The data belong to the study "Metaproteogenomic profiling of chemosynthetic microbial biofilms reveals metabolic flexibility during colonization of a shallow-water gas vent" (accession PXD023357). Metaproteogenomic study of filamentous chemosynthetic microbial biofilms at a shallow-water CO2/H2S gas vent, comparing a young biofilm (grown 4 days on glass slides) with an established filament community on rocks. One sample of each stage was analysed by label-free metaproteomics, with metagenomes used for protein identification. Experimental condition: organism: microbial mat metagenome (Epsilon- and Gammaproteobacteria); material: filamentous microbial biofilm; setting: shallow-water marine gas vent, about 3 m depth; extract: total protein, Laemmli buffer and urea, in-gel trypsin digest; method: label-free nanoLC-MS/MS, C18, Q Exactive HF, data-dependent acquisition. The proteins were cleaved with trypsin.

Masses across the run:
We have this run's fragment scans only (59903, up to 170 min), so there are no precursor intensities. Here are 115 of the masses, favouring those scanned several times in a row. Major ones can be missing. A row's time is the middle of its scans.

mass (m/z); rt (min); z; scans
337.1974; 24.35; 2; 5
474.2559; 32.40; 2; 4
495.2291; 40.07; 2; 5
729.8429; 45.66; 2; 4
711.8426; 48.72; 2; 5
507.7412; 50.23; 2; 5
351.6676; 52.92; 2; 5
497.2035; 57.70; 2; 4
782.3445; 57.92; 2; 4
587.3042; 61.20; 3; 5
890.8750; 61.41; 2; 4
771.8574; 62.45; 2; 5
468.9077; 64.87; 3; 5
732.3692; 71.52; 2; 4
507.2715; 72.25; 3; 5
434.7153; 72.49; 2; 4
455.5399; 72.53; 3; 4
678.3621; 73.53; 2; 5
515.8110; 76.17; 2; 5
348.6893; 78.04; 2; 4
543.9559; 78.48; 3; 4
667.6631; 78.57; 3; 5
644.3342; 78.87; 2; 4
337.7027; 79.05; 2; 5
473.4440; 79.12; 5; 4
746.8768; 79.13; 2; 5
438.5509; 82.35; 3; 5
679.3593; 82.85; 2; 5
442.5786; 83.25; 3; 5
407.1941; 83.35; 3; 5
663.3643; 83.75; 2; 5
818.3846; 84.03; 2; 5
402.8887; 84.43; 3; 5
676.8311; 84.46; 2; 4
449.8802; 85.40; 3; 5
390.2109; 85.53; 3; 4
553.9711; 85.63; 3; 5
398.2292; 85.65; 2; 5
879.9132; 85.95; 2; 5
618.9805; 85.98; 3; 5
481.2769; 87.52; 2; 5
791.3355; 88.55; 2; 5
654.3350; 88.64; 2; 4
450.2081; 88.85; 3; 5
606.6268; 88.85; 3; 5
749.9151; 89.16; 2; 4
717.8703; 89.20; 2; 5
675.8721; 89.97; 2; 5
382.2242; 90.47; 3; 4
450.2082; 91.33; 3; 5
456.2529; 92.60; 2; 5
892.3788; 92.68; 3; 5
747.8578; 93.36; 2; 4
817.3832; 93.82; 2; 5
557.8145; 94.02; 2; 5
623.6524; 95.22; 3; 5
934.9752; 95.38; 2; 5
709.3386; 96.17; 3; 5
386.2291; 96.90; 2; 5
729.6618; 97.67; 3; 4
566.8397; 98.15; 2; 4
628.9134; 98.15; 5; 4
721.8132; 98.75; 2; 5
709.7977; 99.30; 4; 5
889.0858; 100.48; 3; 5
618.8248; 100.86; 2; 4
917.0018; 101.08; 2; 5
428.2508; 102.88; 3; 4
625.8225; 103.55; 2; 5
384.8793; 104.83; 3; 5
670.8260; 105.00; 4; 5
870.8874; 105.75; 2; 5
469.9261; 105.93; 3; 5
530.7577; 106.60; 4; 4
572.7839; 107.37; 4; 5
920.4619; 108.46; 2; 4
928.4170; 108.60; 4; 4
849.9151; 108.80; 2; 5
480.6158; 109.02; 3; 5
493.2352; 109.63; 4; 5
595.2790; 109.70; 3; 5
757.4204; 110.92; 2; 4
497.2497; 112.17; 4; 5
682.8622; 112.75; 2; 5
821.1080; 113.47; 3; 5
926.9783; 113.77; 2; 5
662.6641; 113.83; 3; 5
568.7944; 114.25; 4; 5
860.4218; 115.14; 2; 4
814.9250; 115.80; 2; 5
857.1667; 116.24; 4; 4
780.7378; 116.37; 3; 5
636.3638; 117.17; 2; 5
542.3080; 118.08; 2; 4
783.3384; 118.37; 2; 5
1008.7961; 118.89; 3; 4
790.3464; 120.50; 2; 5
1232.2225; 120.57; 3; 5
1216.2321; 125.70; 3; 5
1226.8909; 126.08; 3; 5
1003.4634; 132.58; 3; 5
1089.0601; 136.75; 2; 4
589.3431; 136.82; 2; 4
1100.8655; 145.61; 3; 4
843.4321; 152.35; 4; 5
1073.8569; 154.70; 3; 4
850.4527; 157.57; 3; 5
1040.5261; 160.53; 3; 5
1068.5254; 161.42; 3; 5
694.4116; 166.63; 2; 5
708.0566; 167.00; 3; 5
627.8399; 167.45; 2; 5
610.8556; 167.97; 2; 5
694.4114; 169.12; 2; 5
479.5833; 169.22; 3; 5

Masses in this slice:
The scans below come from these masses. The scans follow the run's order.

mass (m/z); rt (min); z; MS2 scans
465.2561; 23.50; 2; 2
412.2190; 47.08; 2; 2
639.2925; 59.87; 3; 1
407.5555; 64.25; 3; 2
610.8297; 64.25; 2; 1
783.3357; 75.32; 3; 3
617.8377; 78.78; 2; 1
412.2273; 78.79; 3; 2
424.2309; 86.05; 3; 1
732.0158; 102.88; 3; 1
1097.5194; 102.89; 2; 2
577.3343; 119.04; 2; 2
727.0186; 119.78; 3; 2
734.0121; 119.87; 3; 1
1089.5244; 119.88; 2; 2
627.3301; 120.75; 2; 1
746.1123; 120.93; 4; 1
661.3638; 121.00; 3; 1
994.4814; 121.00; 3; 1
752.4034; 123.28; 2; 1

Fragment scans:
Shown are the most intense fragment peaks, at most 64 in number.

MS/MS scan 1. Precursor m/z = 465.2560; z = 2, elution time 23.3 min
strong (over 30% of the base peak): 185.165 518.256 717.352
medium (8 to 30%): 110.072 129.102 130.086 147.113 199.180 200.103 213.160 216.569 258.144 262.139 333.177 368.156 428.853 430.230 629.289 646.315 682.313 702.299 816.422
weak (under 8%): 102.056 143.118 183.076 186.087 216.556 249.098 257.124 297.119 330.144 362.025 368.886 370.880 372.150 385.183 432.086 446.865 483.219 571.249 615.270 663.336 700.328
Fragment annotation:
147.113	y1
262.139	y2
333.177	y3
518.256	y5
646.315	y6
717.352	y7
816.422	y8
213.160	b2
129.102	y1-H2O
130.086	y1-NH3
629.289	y6-NH3
700.328	y7-NH3
185.165	a2
186.087	int QG
200.103	int AQ
257.124	int AQG
372.150	int GQAD
385.183	int AQGQ
Peptide: IVAQGQADK
Confidence: 99%

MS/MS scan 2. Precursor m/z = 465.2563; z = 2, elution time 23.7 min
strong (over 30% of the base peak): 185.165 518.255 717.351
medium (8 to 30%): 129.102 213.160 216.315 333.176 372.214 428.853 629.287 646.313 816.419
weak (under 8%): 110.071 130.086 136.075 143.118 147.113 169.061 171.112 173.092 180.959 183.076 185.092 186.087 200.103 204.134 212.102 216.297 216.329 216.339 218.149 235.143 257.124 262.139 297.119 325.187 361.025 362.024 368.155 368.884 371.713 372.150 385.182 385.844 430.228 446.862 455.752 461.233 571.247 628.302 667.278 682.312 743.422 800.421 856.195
Same precursor as scan 1 and at about the same time. Recurring here: scan 1's b2, y1, y2, y3, y5, y6, y7 and y8.
Fragment annotation:
147.113	y1
262.139	y2
333.176	y3
461.233	y4
518.255	y5
646.313	y6
717.351	y7
816.419	y8
213.160	b2
129.102	y1-H2O
130.086	y1-NH3
628.302	y6-H2O
629.287	y6-NH3
185.165	a2
143.118	int VA-CO
171.112	int VA
186.087	int QG
200.103	int AQ
257.124	int AQG
372.150	int GQAD
385.182	int AQGQ
Peptide: IVAQGQADK
Confidence: 99%

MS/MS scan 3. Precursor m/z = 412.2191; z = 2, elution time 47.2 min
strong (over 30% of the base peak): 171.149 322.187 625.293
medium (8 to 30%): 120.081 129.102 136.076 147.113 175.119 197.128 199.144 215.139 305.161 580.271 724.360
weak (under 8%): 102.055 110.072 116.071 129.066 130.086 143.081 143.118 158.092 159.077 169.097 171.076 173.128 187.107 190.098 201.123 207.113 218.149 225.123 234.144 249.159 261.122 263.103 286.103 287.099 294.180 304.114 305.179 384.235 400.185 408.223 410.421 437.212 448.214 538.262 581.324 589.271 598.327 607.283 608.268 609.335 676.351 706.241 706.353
Fragment annotation:
175.119	y1
322.187	y2
437.212	y3
538.262	y4
625.293	y5
724.360	y6
199.144	b2
158.092	y1-NH3
305.161	y2-NH3
261.122	y4-NH3++
607.283	y5-H2O
608.268	y5-NH3
706.353	y6-H2O
171.149	a2
169.097	int VS-H2O
187.107	int VS
263.103	int DF
286.103	int STD-H2O
304.114	int STD
120.081	immonium F
Peptide: VVSTDFR
Confidence: 99%

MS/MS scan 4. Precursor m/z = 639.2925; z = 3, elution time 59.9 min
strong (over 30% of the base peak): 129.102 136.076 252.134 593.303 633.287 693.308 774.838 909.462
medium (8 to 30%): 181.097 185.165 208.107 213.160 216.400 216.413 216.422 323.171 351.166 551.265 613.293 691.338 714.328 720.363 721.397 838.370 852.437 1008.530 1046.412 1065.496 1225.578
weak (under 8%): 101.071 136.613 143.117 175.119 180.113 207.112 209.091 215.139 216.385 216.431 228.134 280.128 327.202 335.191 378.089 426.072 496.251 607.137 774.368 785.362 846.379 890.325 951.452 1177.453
Fragment annotation:
175.119	y1
496.251	y4
593.303	y5
721.397	y6
852.437	y7
909.462	y8
1008.530	y9
1225.578	y11
613.293	y11++
693.308	y12++
774.838	y13++
208.107	b2-H2O
209.091	b2-NH3
280.128	b3-NH3
351.166	b4-NH3
890.325	b8-H2O
1046.412	b10-H2O
1177.453	b11-H2O
101.071	a1
633.287	parent-H2O+++
327.202	int KPT
378.089	int C[Carbamidomethyl]GC[Carbamidomethyl]
136.076	immonium Y
Peptide: QPAAYC[Carbamidomethyl]GC[Carbamidomethyl]VGMKPTYGR
Confidence: 99%

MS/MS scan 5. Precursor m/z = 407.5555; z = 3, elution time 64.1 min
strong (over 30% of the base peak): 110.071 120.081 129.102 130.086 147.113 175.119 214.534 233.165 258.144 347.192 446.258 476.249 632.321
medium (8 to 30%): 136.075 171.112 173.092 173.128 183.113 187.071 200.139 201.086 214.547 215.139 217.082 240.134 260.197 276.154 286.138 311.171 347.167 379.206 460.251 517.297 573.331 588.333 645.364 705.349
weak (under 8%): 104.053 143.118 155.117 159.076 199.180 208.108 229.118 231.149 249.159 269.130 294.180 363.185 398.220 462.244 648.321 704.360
Fragment annotation:
147.113	y1
276.154	y2
347.192	y3
446.258	y4
517.297	y5
632.321	y6
200.139	b2
476.249	b4
704.360	b6
129.102	y1-H2O
130.086	y1-NH3
258.144	y2-H2O
183.113	b2-NH3
311.171	b3-H2O
143.118	int AV-CO
159.076	int DA-CO
171.112	int AV
173.092	int AE-CO
187.071	int DA
201.086	int AE
229.118	int ID
286.138	int DAV
120.081	immonium F
Peptide: KAEFIDAVAEK
Confidence: 99%
Probably co-isolated: HIGAHGWWTR (3+), giving y1 175.119, b4 379.206, y3 462.244, y4 648.321, y5 705.349

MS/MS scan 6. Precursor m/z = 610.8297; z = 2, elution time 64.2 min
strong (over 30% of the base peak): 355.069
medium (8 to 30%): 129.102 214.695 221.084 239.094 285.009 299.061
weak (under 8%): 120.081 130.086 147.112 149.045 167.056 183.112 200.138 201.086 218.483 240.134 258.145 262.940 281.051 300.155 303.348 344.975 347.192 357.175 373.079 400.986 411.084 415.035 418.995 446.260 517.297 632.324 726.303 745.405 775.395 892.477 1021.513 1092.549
The same neutral mass as scan 5, in a different charge state and at about the same time. Shared peaks include scan 5's b2, y1, y3, y4, y5 and y6.
Fragment annotation:
147.112	y1
347.192	y3
446.260	y4
517.297	y5
632.324	y6
745.405	y7
892.477	y8
1021.513	y9
1092.549	y10
200.138	b2
775.395	b7
129.102	y1-H2O
130.086	y1-NH3
258.145	y2-H2O
183.112	b2-NH3
120.081	immonium F
Peptide: KAEFIDAVAEK
Confidence: 99%

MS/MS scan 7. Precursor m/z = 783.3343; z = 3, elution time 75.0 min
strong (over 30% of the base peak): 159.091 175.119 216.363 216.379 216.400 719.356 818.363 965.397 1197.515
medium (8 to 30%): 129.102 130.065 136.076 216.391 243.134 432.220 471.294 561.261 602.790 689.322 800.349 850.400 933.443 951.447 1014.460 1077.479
Fragment annotation:
175.119	y1
432.220	y3
561.261	y4
689.322	y5
818.363	y6
965.397	y7
850.400	b9
951.447	b10
1197.515	b12
800.349	y6-H2O
933.443	b10-H2O
159.091	immonium W
Peptide: IGEVHDGAATMDWM[Oxidation]EQEQER
Confidence: 80%

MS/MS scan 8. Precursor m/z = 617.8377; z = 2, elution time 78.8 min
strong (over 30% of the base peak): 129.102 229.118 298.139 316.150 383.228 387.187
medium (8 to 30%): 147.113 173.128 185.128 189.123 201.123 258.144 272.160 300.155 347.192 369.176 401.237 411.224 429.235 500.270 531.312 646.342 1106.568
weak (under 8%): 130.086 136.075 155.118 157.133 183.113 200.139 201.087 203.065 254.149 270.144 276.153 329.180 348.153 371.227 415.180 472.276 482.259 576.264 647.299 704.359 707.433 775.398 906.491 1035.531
Fragment annotation: none
Peptide: not identified

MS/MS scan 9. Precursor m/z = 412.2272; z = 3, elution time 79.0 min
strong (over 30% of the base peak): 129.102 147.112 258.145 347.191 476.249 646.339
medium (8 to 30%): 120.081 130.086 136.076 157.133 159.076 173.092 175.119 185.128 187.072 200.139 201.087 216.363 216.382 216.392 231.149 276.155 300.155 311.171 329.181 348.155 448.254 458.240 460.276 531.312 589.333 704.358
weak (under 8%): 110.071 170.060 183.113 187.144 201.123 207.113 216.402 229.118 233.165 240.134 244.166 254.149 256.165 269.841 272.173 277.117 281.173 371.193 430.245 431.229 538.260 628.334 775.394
Fragment annotation: none
Peptide: unidentified

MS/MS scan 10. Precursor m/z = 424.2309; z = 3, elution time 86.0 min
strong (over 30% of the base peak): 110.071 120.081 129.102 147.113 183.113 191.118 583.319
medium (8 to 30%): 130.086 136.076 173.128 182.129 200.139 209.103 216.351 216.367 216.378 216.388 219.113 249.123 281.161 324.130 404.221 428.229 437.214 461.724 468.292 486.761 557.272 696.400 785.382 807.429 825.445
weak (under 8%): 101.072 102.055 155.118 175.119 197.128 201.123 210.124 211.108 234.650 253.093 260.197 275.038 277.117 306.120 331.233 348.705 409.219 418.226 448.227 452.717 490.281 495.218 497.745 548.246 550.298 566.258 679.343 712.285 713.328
Fragment annotation:
147.113	y1
260.197	y2
331.233	y3
468.292	y4
234.650	y4++
583.319	y5
696.400	y6
348.705	y6++
825.445	y7
486.761	y8++
129.102	y1-H2O
130.086	y1-NH3
807.429	y7-H2O
404.221	y7-H2O++
210.124	b2-H2O
211.108	b2-NH3
281.161	b3-H2O
428.229	b4-H2O
557.272	b5-H2O
785.382	b7-H2O
461.724	b8-H2O++
101.072	a1
200.139	a2
418.226	parent-H2O+++
191.118	int AF-CO
209.103	int HA
219.113	int AF
249.123	int FE-CO
253.093	int DH
277.117	int FE
324.130	int DHA
437.214	int IDHA
495.218	int EIDH
102.055	immonium E
110.071	immonium H
120.081	immonium F
Peptide: QVAFEIDHAIK
Confidence: 99%

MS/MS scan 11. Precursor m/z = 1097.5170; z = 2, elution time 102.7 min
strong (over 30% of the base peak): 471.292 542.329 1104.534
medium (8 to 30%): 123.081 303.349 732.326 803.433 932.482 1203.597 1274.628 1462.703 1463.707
Fragment annotation:
471.292	y4
542.329	y5
803.433	y8
932.482	y9
1104.534	y11
1203.597	y12
1274.628	y13
1462.703	y15
732.326	b7
1463.707	y15 isotope
Peptide: IIDGM[Oxidation]GESTAVGDEGGFAPNLK
Confidence: 90%

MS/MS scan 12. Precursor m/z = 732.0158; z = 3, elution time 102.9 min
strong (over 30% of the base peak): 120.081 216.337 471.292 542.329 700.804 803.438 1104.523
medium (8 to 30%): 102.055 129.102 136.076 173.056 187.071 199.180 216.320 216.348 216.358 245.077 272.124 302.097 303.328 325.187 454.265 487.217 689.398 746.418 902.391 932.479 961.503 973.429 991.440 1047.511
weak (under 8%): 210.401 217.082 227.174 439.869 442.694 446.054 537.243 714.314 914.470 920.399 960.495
Same neutral mass as scan 11, in a different charge state and at about the same time. Recurring here: that scan's y4, y5, y8, y9 and y11.
Fragment annotation:
471.292	y4
542.329	y5
689.398	y6
746.418	y7
803.438	y8
932.479	y9
1047.511	y10
1104.523	y11
227.174	b2
920.399	b9
991.440	b10
129.102	y1-H2O
454.265	y4-NH3
914.470	y9-H2O
714.314	b7-H2O
902.391	b9-H2O
973.429	b10-H2O
199.180	a2
173.056	int DG
187.071	int GE
217.082	int ES
245.077	int DE
272.124	int VGD
302.097	int GDE
325.187	int PNL
102.055	immonium E
120.081	immonium F
Peptide: IIDGM[Oxidation]GESTAVGDEGGFAPNLK
Confidence: 99%

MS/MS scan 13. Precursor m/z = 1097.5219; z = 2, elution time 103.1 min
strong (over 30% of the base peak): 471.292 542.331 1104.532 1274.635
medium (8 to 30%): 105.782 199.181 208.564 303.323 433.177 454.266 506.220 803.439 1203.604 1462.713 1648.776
Same neutral mass as scan 12, in a different charge state and at about the same time. Shared peaks include scan 12's y4, y5, y8 and y11.
Fragment annotation:
471.292	y4
542.331	y5
803.439	y8
1104.532	y11
1203.604	y12
1274.635	y13
1462.713	y15
1648.776	y17
454.266	y4-NH3
199.181	a2
433.177	int IDGM[Oxidation]
Peptide: IIDGM[Oxidation]GESTAVGDEGGFAPNLK
Confidence: 90%

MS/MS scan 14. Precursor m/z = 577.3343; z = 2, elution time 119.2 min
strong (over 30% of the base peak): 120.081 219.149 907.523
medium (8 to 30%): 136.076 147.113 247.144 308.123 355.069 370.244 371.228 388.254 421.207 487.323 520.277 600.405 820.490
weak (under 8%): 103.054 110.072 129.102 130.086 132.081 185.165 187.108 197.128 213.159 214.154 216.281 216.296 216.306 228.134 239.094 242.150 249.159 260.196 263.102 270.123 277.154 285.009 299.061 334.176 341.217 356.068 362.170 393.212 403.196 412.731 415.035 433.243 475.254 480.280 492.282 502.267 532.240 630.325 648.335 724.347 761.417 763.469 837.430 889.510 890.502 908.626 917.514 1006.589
Fragment annotation:
147.113	y1
260.196	y2
388.254	y3
487.323	y4
600.405	y5
763.469	y6
820.490	y7
907.523	y8
1006.589	y9
247.144	b2
334.176	b3
129.102	y1-H2O
130.086	y1-NH3
370.244	y3-H2O
371.228	y3-NH3
889.510	y8-H2O
890.502	y8-NH3
219.149	a2
185.165	int LV-CO
187.108	int VS
213.159	int LV
214.154	int QL-CO
228.134	int VQ
242.150	int QL
249.159	int YL-CO
277.154	int YL
308.123	int SGY
341.217	int LVQ
421.207	int SGYL
433.243	int GYLV
120.081	immonium F
136.076	immonium Y
Peptide: FVSGYLVQLK
Confidence: 99%

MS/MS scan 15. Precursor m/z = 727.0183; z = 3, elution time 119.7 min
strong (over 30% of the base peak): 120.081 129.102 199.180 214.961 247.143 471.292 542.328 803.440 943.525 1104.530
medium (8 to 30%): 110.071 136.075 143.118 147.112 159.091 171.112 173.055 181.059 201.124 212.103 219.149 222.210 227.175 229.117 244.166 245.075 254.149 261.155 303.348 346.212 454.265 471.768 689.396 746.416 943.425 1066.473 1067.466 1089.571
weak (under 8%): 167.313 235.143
Fragment annotation:
147.112	y1
471.292	y4
542.328	y5
689.396	y6
746.416	y7
803.440	y8
1104.530	y11
227.175	b2
129.102	y1-H2O
454.265	y4-NH3
199.180	a2
143.118	int AV-CO
171.112	int AV
173.055	int DG
201.124	int ID-CO
212.103	int PN
229.117	int ID
245.075	int DE
120.081	immonium F
Peptide: IIDGMGESTAVGDEGGFAPNLK isolated at M+1
Confidence: 90%

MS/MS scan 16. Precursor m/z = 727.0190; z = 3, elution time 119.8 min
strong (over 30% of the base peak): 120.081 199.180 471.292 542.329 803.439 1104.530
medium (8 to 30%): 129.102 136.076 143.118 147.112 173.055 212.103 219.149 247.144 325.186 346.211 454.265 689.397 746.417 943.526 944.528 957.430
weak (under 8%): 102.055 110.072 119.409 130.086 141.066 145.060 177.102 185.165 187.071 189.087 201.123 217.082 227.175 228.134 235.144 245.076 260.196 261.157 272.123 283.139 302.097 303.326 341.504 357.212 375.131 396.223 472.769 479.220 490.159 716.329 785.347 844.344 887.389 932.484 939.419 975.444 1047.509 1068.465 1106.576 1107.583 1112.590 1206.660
Fragment annotation:
147.112	y1
260.196	y2
471.292	y4
542.329	y5
689.397	y6
746.417	y7
803.439	y8
932.484	y9
1047.509	y10
1104.530	y11
227.175	b2
716.329	b7
975.444	b10
129.102	y1-H2O
130.086	y1-NH3
357.212	y3-NH3
454.265	y4-NH3
785.347	b8-H2O
957.430	b10-H2O
199.180	a2
145.060	int DG-CO
173.055	int DG
187.071	int GE
189.087	int ST
212.103	int PN
217.082	int ES
228.134	int NL
245.076	int DE
272.123	int VGD
283.139	int APN
302.097	int GDE
325.186	int PNL
375.131	int GMGE
396.223	int APNL
102.055	immonium E
120.081	immonium F
Peptide: IIDGMGESTAVGDEGGFAPNLK isolated at M+1
Confidence: 99%

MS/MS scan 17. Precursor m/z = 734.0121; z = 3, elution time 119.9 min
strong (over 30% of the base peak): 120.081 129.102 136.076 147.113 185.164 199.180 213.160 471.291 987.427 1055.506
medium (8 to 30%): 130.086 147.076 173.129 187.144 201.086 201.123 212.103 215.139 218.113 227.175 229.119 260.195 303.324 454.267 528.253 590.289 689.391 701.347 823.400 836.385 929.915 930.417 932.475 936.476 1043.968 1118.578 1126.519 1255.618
Fragment annotation:
147.113	y1
260.195	y2
471.291	y4
689.391	y6
932.475	y9
1126.519	y11
929.915	y19++
987.427	y20++
1043.968	y21++
227.175	b2
129.102	y1-H2O
130.086	y1-NH3
454.267	y4-NH3
199.180	a2
201.123	int ID-CO
212.103	int PN
229.119	int ID
120.081	immonium F
930.417	y19++ isotope
Peptide: IIDGMGESTAVGDEGGFAPNLK and a sodium ion in place of a proton (+21.982 Da), position not fixed by the fragments
Confidence: 40%

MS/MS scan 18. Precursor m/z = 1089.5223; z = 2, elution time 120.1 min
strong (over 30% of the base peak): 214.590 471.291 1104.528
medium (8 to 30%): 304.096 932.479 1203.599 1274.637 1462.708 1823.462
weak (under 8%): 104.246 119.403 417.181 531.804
Relative to scan 11, the neutral mass is about 15.99 Da lighter. Shared peaks include that scan's y4, y9, y11, y12, y13 and y15.
Fragment annotation:
471.291	y4
932.479	y9
1104.528	y11
1203.599	y12
1274.637	y13
1462.708	y15
304.096	int DGM
417.181	int IDGM
Peptide: IIDGMGESTAVGDEGGFAPNLK
Confidence: 90%

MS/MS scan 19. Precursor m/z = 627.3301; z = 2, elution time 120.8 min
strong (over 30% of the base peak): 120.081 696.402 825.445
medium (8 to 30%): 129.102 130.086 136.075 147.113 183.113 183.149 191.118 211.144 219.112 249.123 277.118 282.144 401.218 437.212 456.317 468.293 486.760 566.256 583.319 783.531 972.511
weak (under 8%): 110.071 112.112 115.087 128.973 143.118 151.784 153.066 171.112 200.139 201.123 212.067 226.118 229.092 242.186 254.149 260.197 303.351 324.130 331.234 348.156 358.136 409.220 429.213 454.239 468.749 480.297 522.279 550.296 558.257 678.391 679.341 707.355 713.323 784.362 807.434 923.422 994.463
Compared with scan 10, the neutral mass is about 17.03 Da lighter. Shared peaks include scan 10's y1, y2, y3, y4, y5, y6, y7 and y8++.
Fragment annotation:
147.113	y1
260.197	y2
331.234	y3
468.293	y4
583.319	y5
696.402	y6
825.445	y7
972.511	y8
486.760	y8++
522.279	y9++
282.144	b3
429.213	b4
558.257	b5
923.422	b8
994.463	b9
129.102	y1-H2O
130.086	y1-NH3
242.186	y2-H2O
678.391	y6-H2O
807.434	y7-H2O
183.113	a2
254.149	a3
401.218	a4
143.118	int VA-CO
171.112	int VA
191.118	int AF-CO
219.112	int AF
249.123	int FE-CO
277.118	int FE
324.130	int DHA
348.156	int AFE
437.212	int IDHA
110.071	immonium H
120.081	immonium F
Peptide: [Gln->pyro-Glu]-QVAFEIDHAIK
Confidence: 99%

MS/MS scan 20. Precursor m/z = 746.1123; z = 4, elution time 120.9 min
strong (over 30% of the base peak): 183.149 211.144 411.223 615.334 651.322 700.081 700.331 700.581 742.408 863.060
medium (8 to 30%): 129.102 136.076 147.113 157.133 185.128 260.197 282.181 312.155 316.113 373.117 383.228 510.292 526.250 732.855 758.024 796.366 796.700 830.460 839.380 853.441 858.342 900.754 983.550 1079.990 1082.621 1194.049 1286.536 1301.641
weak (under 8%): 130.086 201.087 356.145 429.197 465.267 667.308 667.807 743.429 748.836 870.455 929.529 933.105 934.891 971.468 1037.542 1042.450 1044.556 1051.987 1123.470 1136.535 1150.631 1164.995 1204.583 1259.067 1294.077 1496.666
Fragment annotation:
147.113	y1
260.197	y2
615.334	y5
743.429	y6
830.460	y7
929.529	y8
465.267	y8++
1044.556	y9
1204.583	y10
1301.641	y11
651.322	y11++
732.855	y12++
971.468	y16++
1079.990	y18++
1136.535	y19++
758.024	y19+++
1194.049	y20++
796.366	y20+++
839.380	y21+++
1294.077	y22++
863.060	y22+++
900.754	y23+++
933.105	y24+++
700.081	y24++++
185.128	b2
282.181	b3
129.102	y1-H2O
130.086	y1-NH3
157.133	a2
316.113	int AED
356.145	int PEE
373.117	int PC[Carbamidomethyl]D
411.223	int PIAE
429.197	int IAED
526.250	int PIAED
136.076	immonium Y
700.331	y24++++ isotope
700.581	y24++++ 2nd isotope
796.700	y20+++ isotope
Peptide: LAPIAEDLGC[Carbamidomethyl]ADRLYPC[Carbamidomethyl]DVSKPEEIK with a sodium ion in place of a proton (+21.982 Da); the site is not settled
Confidence: 90%

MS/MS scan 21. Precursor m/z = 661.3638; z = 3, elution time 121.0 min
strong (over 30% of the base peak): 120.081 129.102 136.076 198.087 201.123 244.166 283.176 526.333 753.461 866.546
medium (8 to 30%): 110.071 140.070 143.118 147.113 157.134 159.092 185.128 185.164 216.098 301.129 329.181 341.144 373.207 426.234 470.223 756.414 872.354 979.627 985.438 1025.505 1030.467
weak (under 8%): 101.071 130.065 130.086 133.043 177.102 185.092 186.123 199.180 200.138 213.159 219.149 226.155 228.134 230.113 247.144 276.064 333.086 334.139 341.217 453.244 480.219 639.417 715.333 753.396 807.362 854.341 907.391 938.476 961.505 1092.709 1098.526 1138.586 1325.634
Fragment annotation:
147.113	y1
244.166	y2
526.333	y5
639.417	y6
753.461	y7
866.546	y8
979.627	y9
1092.709	y10
756.414	y14++
230.113	b2
129.102	y1-H2O
130.086	y1-NH3
226.155	y2-H2O
341.144	b4-NH3
453.244	b5-H2O
872.354	b9-H2O
985.438	b10-H2O
1098.526	b11-H2O
101.071	a1
283.176	int PGK
333.086	int C[Carbamidomethyl]DG
341.217	int IIN
133.043	immonium C(cam)
Peptide: QTAGIC[Carbamidomethyl]DGSLIINLPGKPK
Confidence: 99%

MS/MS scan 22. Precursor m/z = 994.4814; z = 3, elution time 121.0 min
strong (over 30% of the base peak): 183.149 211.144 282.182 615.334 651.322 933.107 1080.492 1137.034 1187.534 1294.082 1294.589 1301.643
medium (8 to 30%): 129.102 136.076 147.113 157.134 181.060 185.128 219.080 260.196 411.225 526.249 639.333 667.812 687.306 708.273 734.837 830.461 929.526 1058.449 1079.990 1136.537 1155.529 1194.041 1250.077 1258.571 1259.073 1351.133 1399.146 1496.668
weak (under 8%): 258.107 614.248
The same neutral mass as scan 20, in a different charge state and at about the same time. Shared peaks include that scan's y8, y11, y11++, y18++, y19++, y20++, y22++ and y24+++.
Fragment annotation:
147.113	y1
260.196	y2
615.334	y5
830.461	y7
929.526	y8
1301.643	y11
651.322	y11++
1079.990	y18++
1136.537	y19++
1194.041	y20++
1258.571	y21++
1294.082	y22++
1399.146	y24++
933.107	y24+++
185.128	b2
282.182	b3
129.102	y1-H2O
157.134	a2
183.149	int PI-CO
211.144	int PI
411.225	int PIAE
526.249	int PIAED
639.333	int PIAEDL
136.076	immonium Y
1080.492	y18++ isotope
1259.073	y21++ isotope
1294.589	y22++ isotope
Peptide: LAPIAEDLGC[Carbamidomethyl]ADRLYPC[Carbamidomethyl]DVSKPEEIK + a sodium ion in place of a proton (+21.982 Da) (site open)
Confidence: 90%

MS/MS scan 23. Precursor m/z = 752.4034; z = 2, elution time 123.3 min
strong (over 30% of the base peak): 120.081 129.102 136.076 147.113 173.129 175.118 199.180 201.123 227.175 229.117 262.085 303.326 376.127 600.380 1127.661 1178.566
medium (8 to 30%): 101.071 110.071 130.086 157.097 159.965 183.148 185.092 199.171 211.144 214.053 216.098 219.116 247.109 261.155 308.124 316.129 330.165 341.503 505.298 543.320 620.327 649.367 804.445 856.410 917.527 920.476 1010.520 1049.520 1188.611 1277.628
Fragment annotation:
147.113	y1
505.298	y5
620.327	y6
804.445	y8
917.527	y9
1127.661	y11
262.085	b2
376.127	b3
129.102	y1-H2O
130.086	y1-NH3
Peptide: M[Oxidation]NNPILAIDIGSTK isolated at M+1
Confidence: 90%

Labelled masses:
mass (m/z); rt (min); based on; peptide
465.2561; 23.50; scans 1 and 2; IVAQGQADK
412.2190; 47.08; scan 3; VVSTDFR
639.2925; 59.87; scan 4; QPAAYC[Carbamidomethyl]GC[Carbamidomethyl]VGMKPTYGR
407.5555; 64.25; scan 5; KAEFIDAVAEK
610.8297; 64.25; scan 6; KAEFIDAVAEK
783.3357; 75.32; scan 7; IGEVHDGAATMDWM[Oxidation]EQEQER (uncertain)
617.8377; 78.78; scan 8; unassigned
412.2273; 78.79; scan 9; unassigned
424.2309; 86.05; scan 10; QVAFEIDHAIK
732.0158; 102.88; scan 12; IIDGM[Oxidation]GESTAVGDEGGFAPNLK
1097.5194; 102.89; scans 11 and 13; IIDGM[Oxidation]GESTAVGDEGGFAPNLK
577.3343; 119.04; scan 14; FVSGYLVQLK
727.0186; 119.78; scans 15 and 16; IIDGMGESTAVGDEGGFAPNLK isolated at M+1
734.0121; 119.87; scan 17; IIDGMGESTAVGDEGGFAPNLK with a sodium ion in place of a proton (+21.982 Da) (unlocalised) (only a guess)
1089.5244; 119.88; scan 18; IIDGMGESTAVGDEGGFAPNLK
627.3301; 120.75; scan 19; [Gln->pyro-Glu]-QVAFEIDHAIK
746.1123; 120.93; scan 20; LAPIAEDLGC[Carbamidomethyl]ADRLYPC[Carbamidomethyl]DVSKPEEIK with a sodium ion in place of a proton (+21.982 Da); the site is not settled
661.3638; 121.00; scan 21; QTAGIC[Carbamidomethyl]DGSLIINLPGKPK
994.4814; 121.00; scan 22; LAPIAEDLGC[Carbamidomethyl]ADRLYPC[Carbamidomethyl]DVSKPEEIK plus a sodium ion in place of a proton (+21.982 Da), site not determined
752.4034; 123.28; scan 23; M[Oxidation]NNPILAIDIGSTK isolated at M+1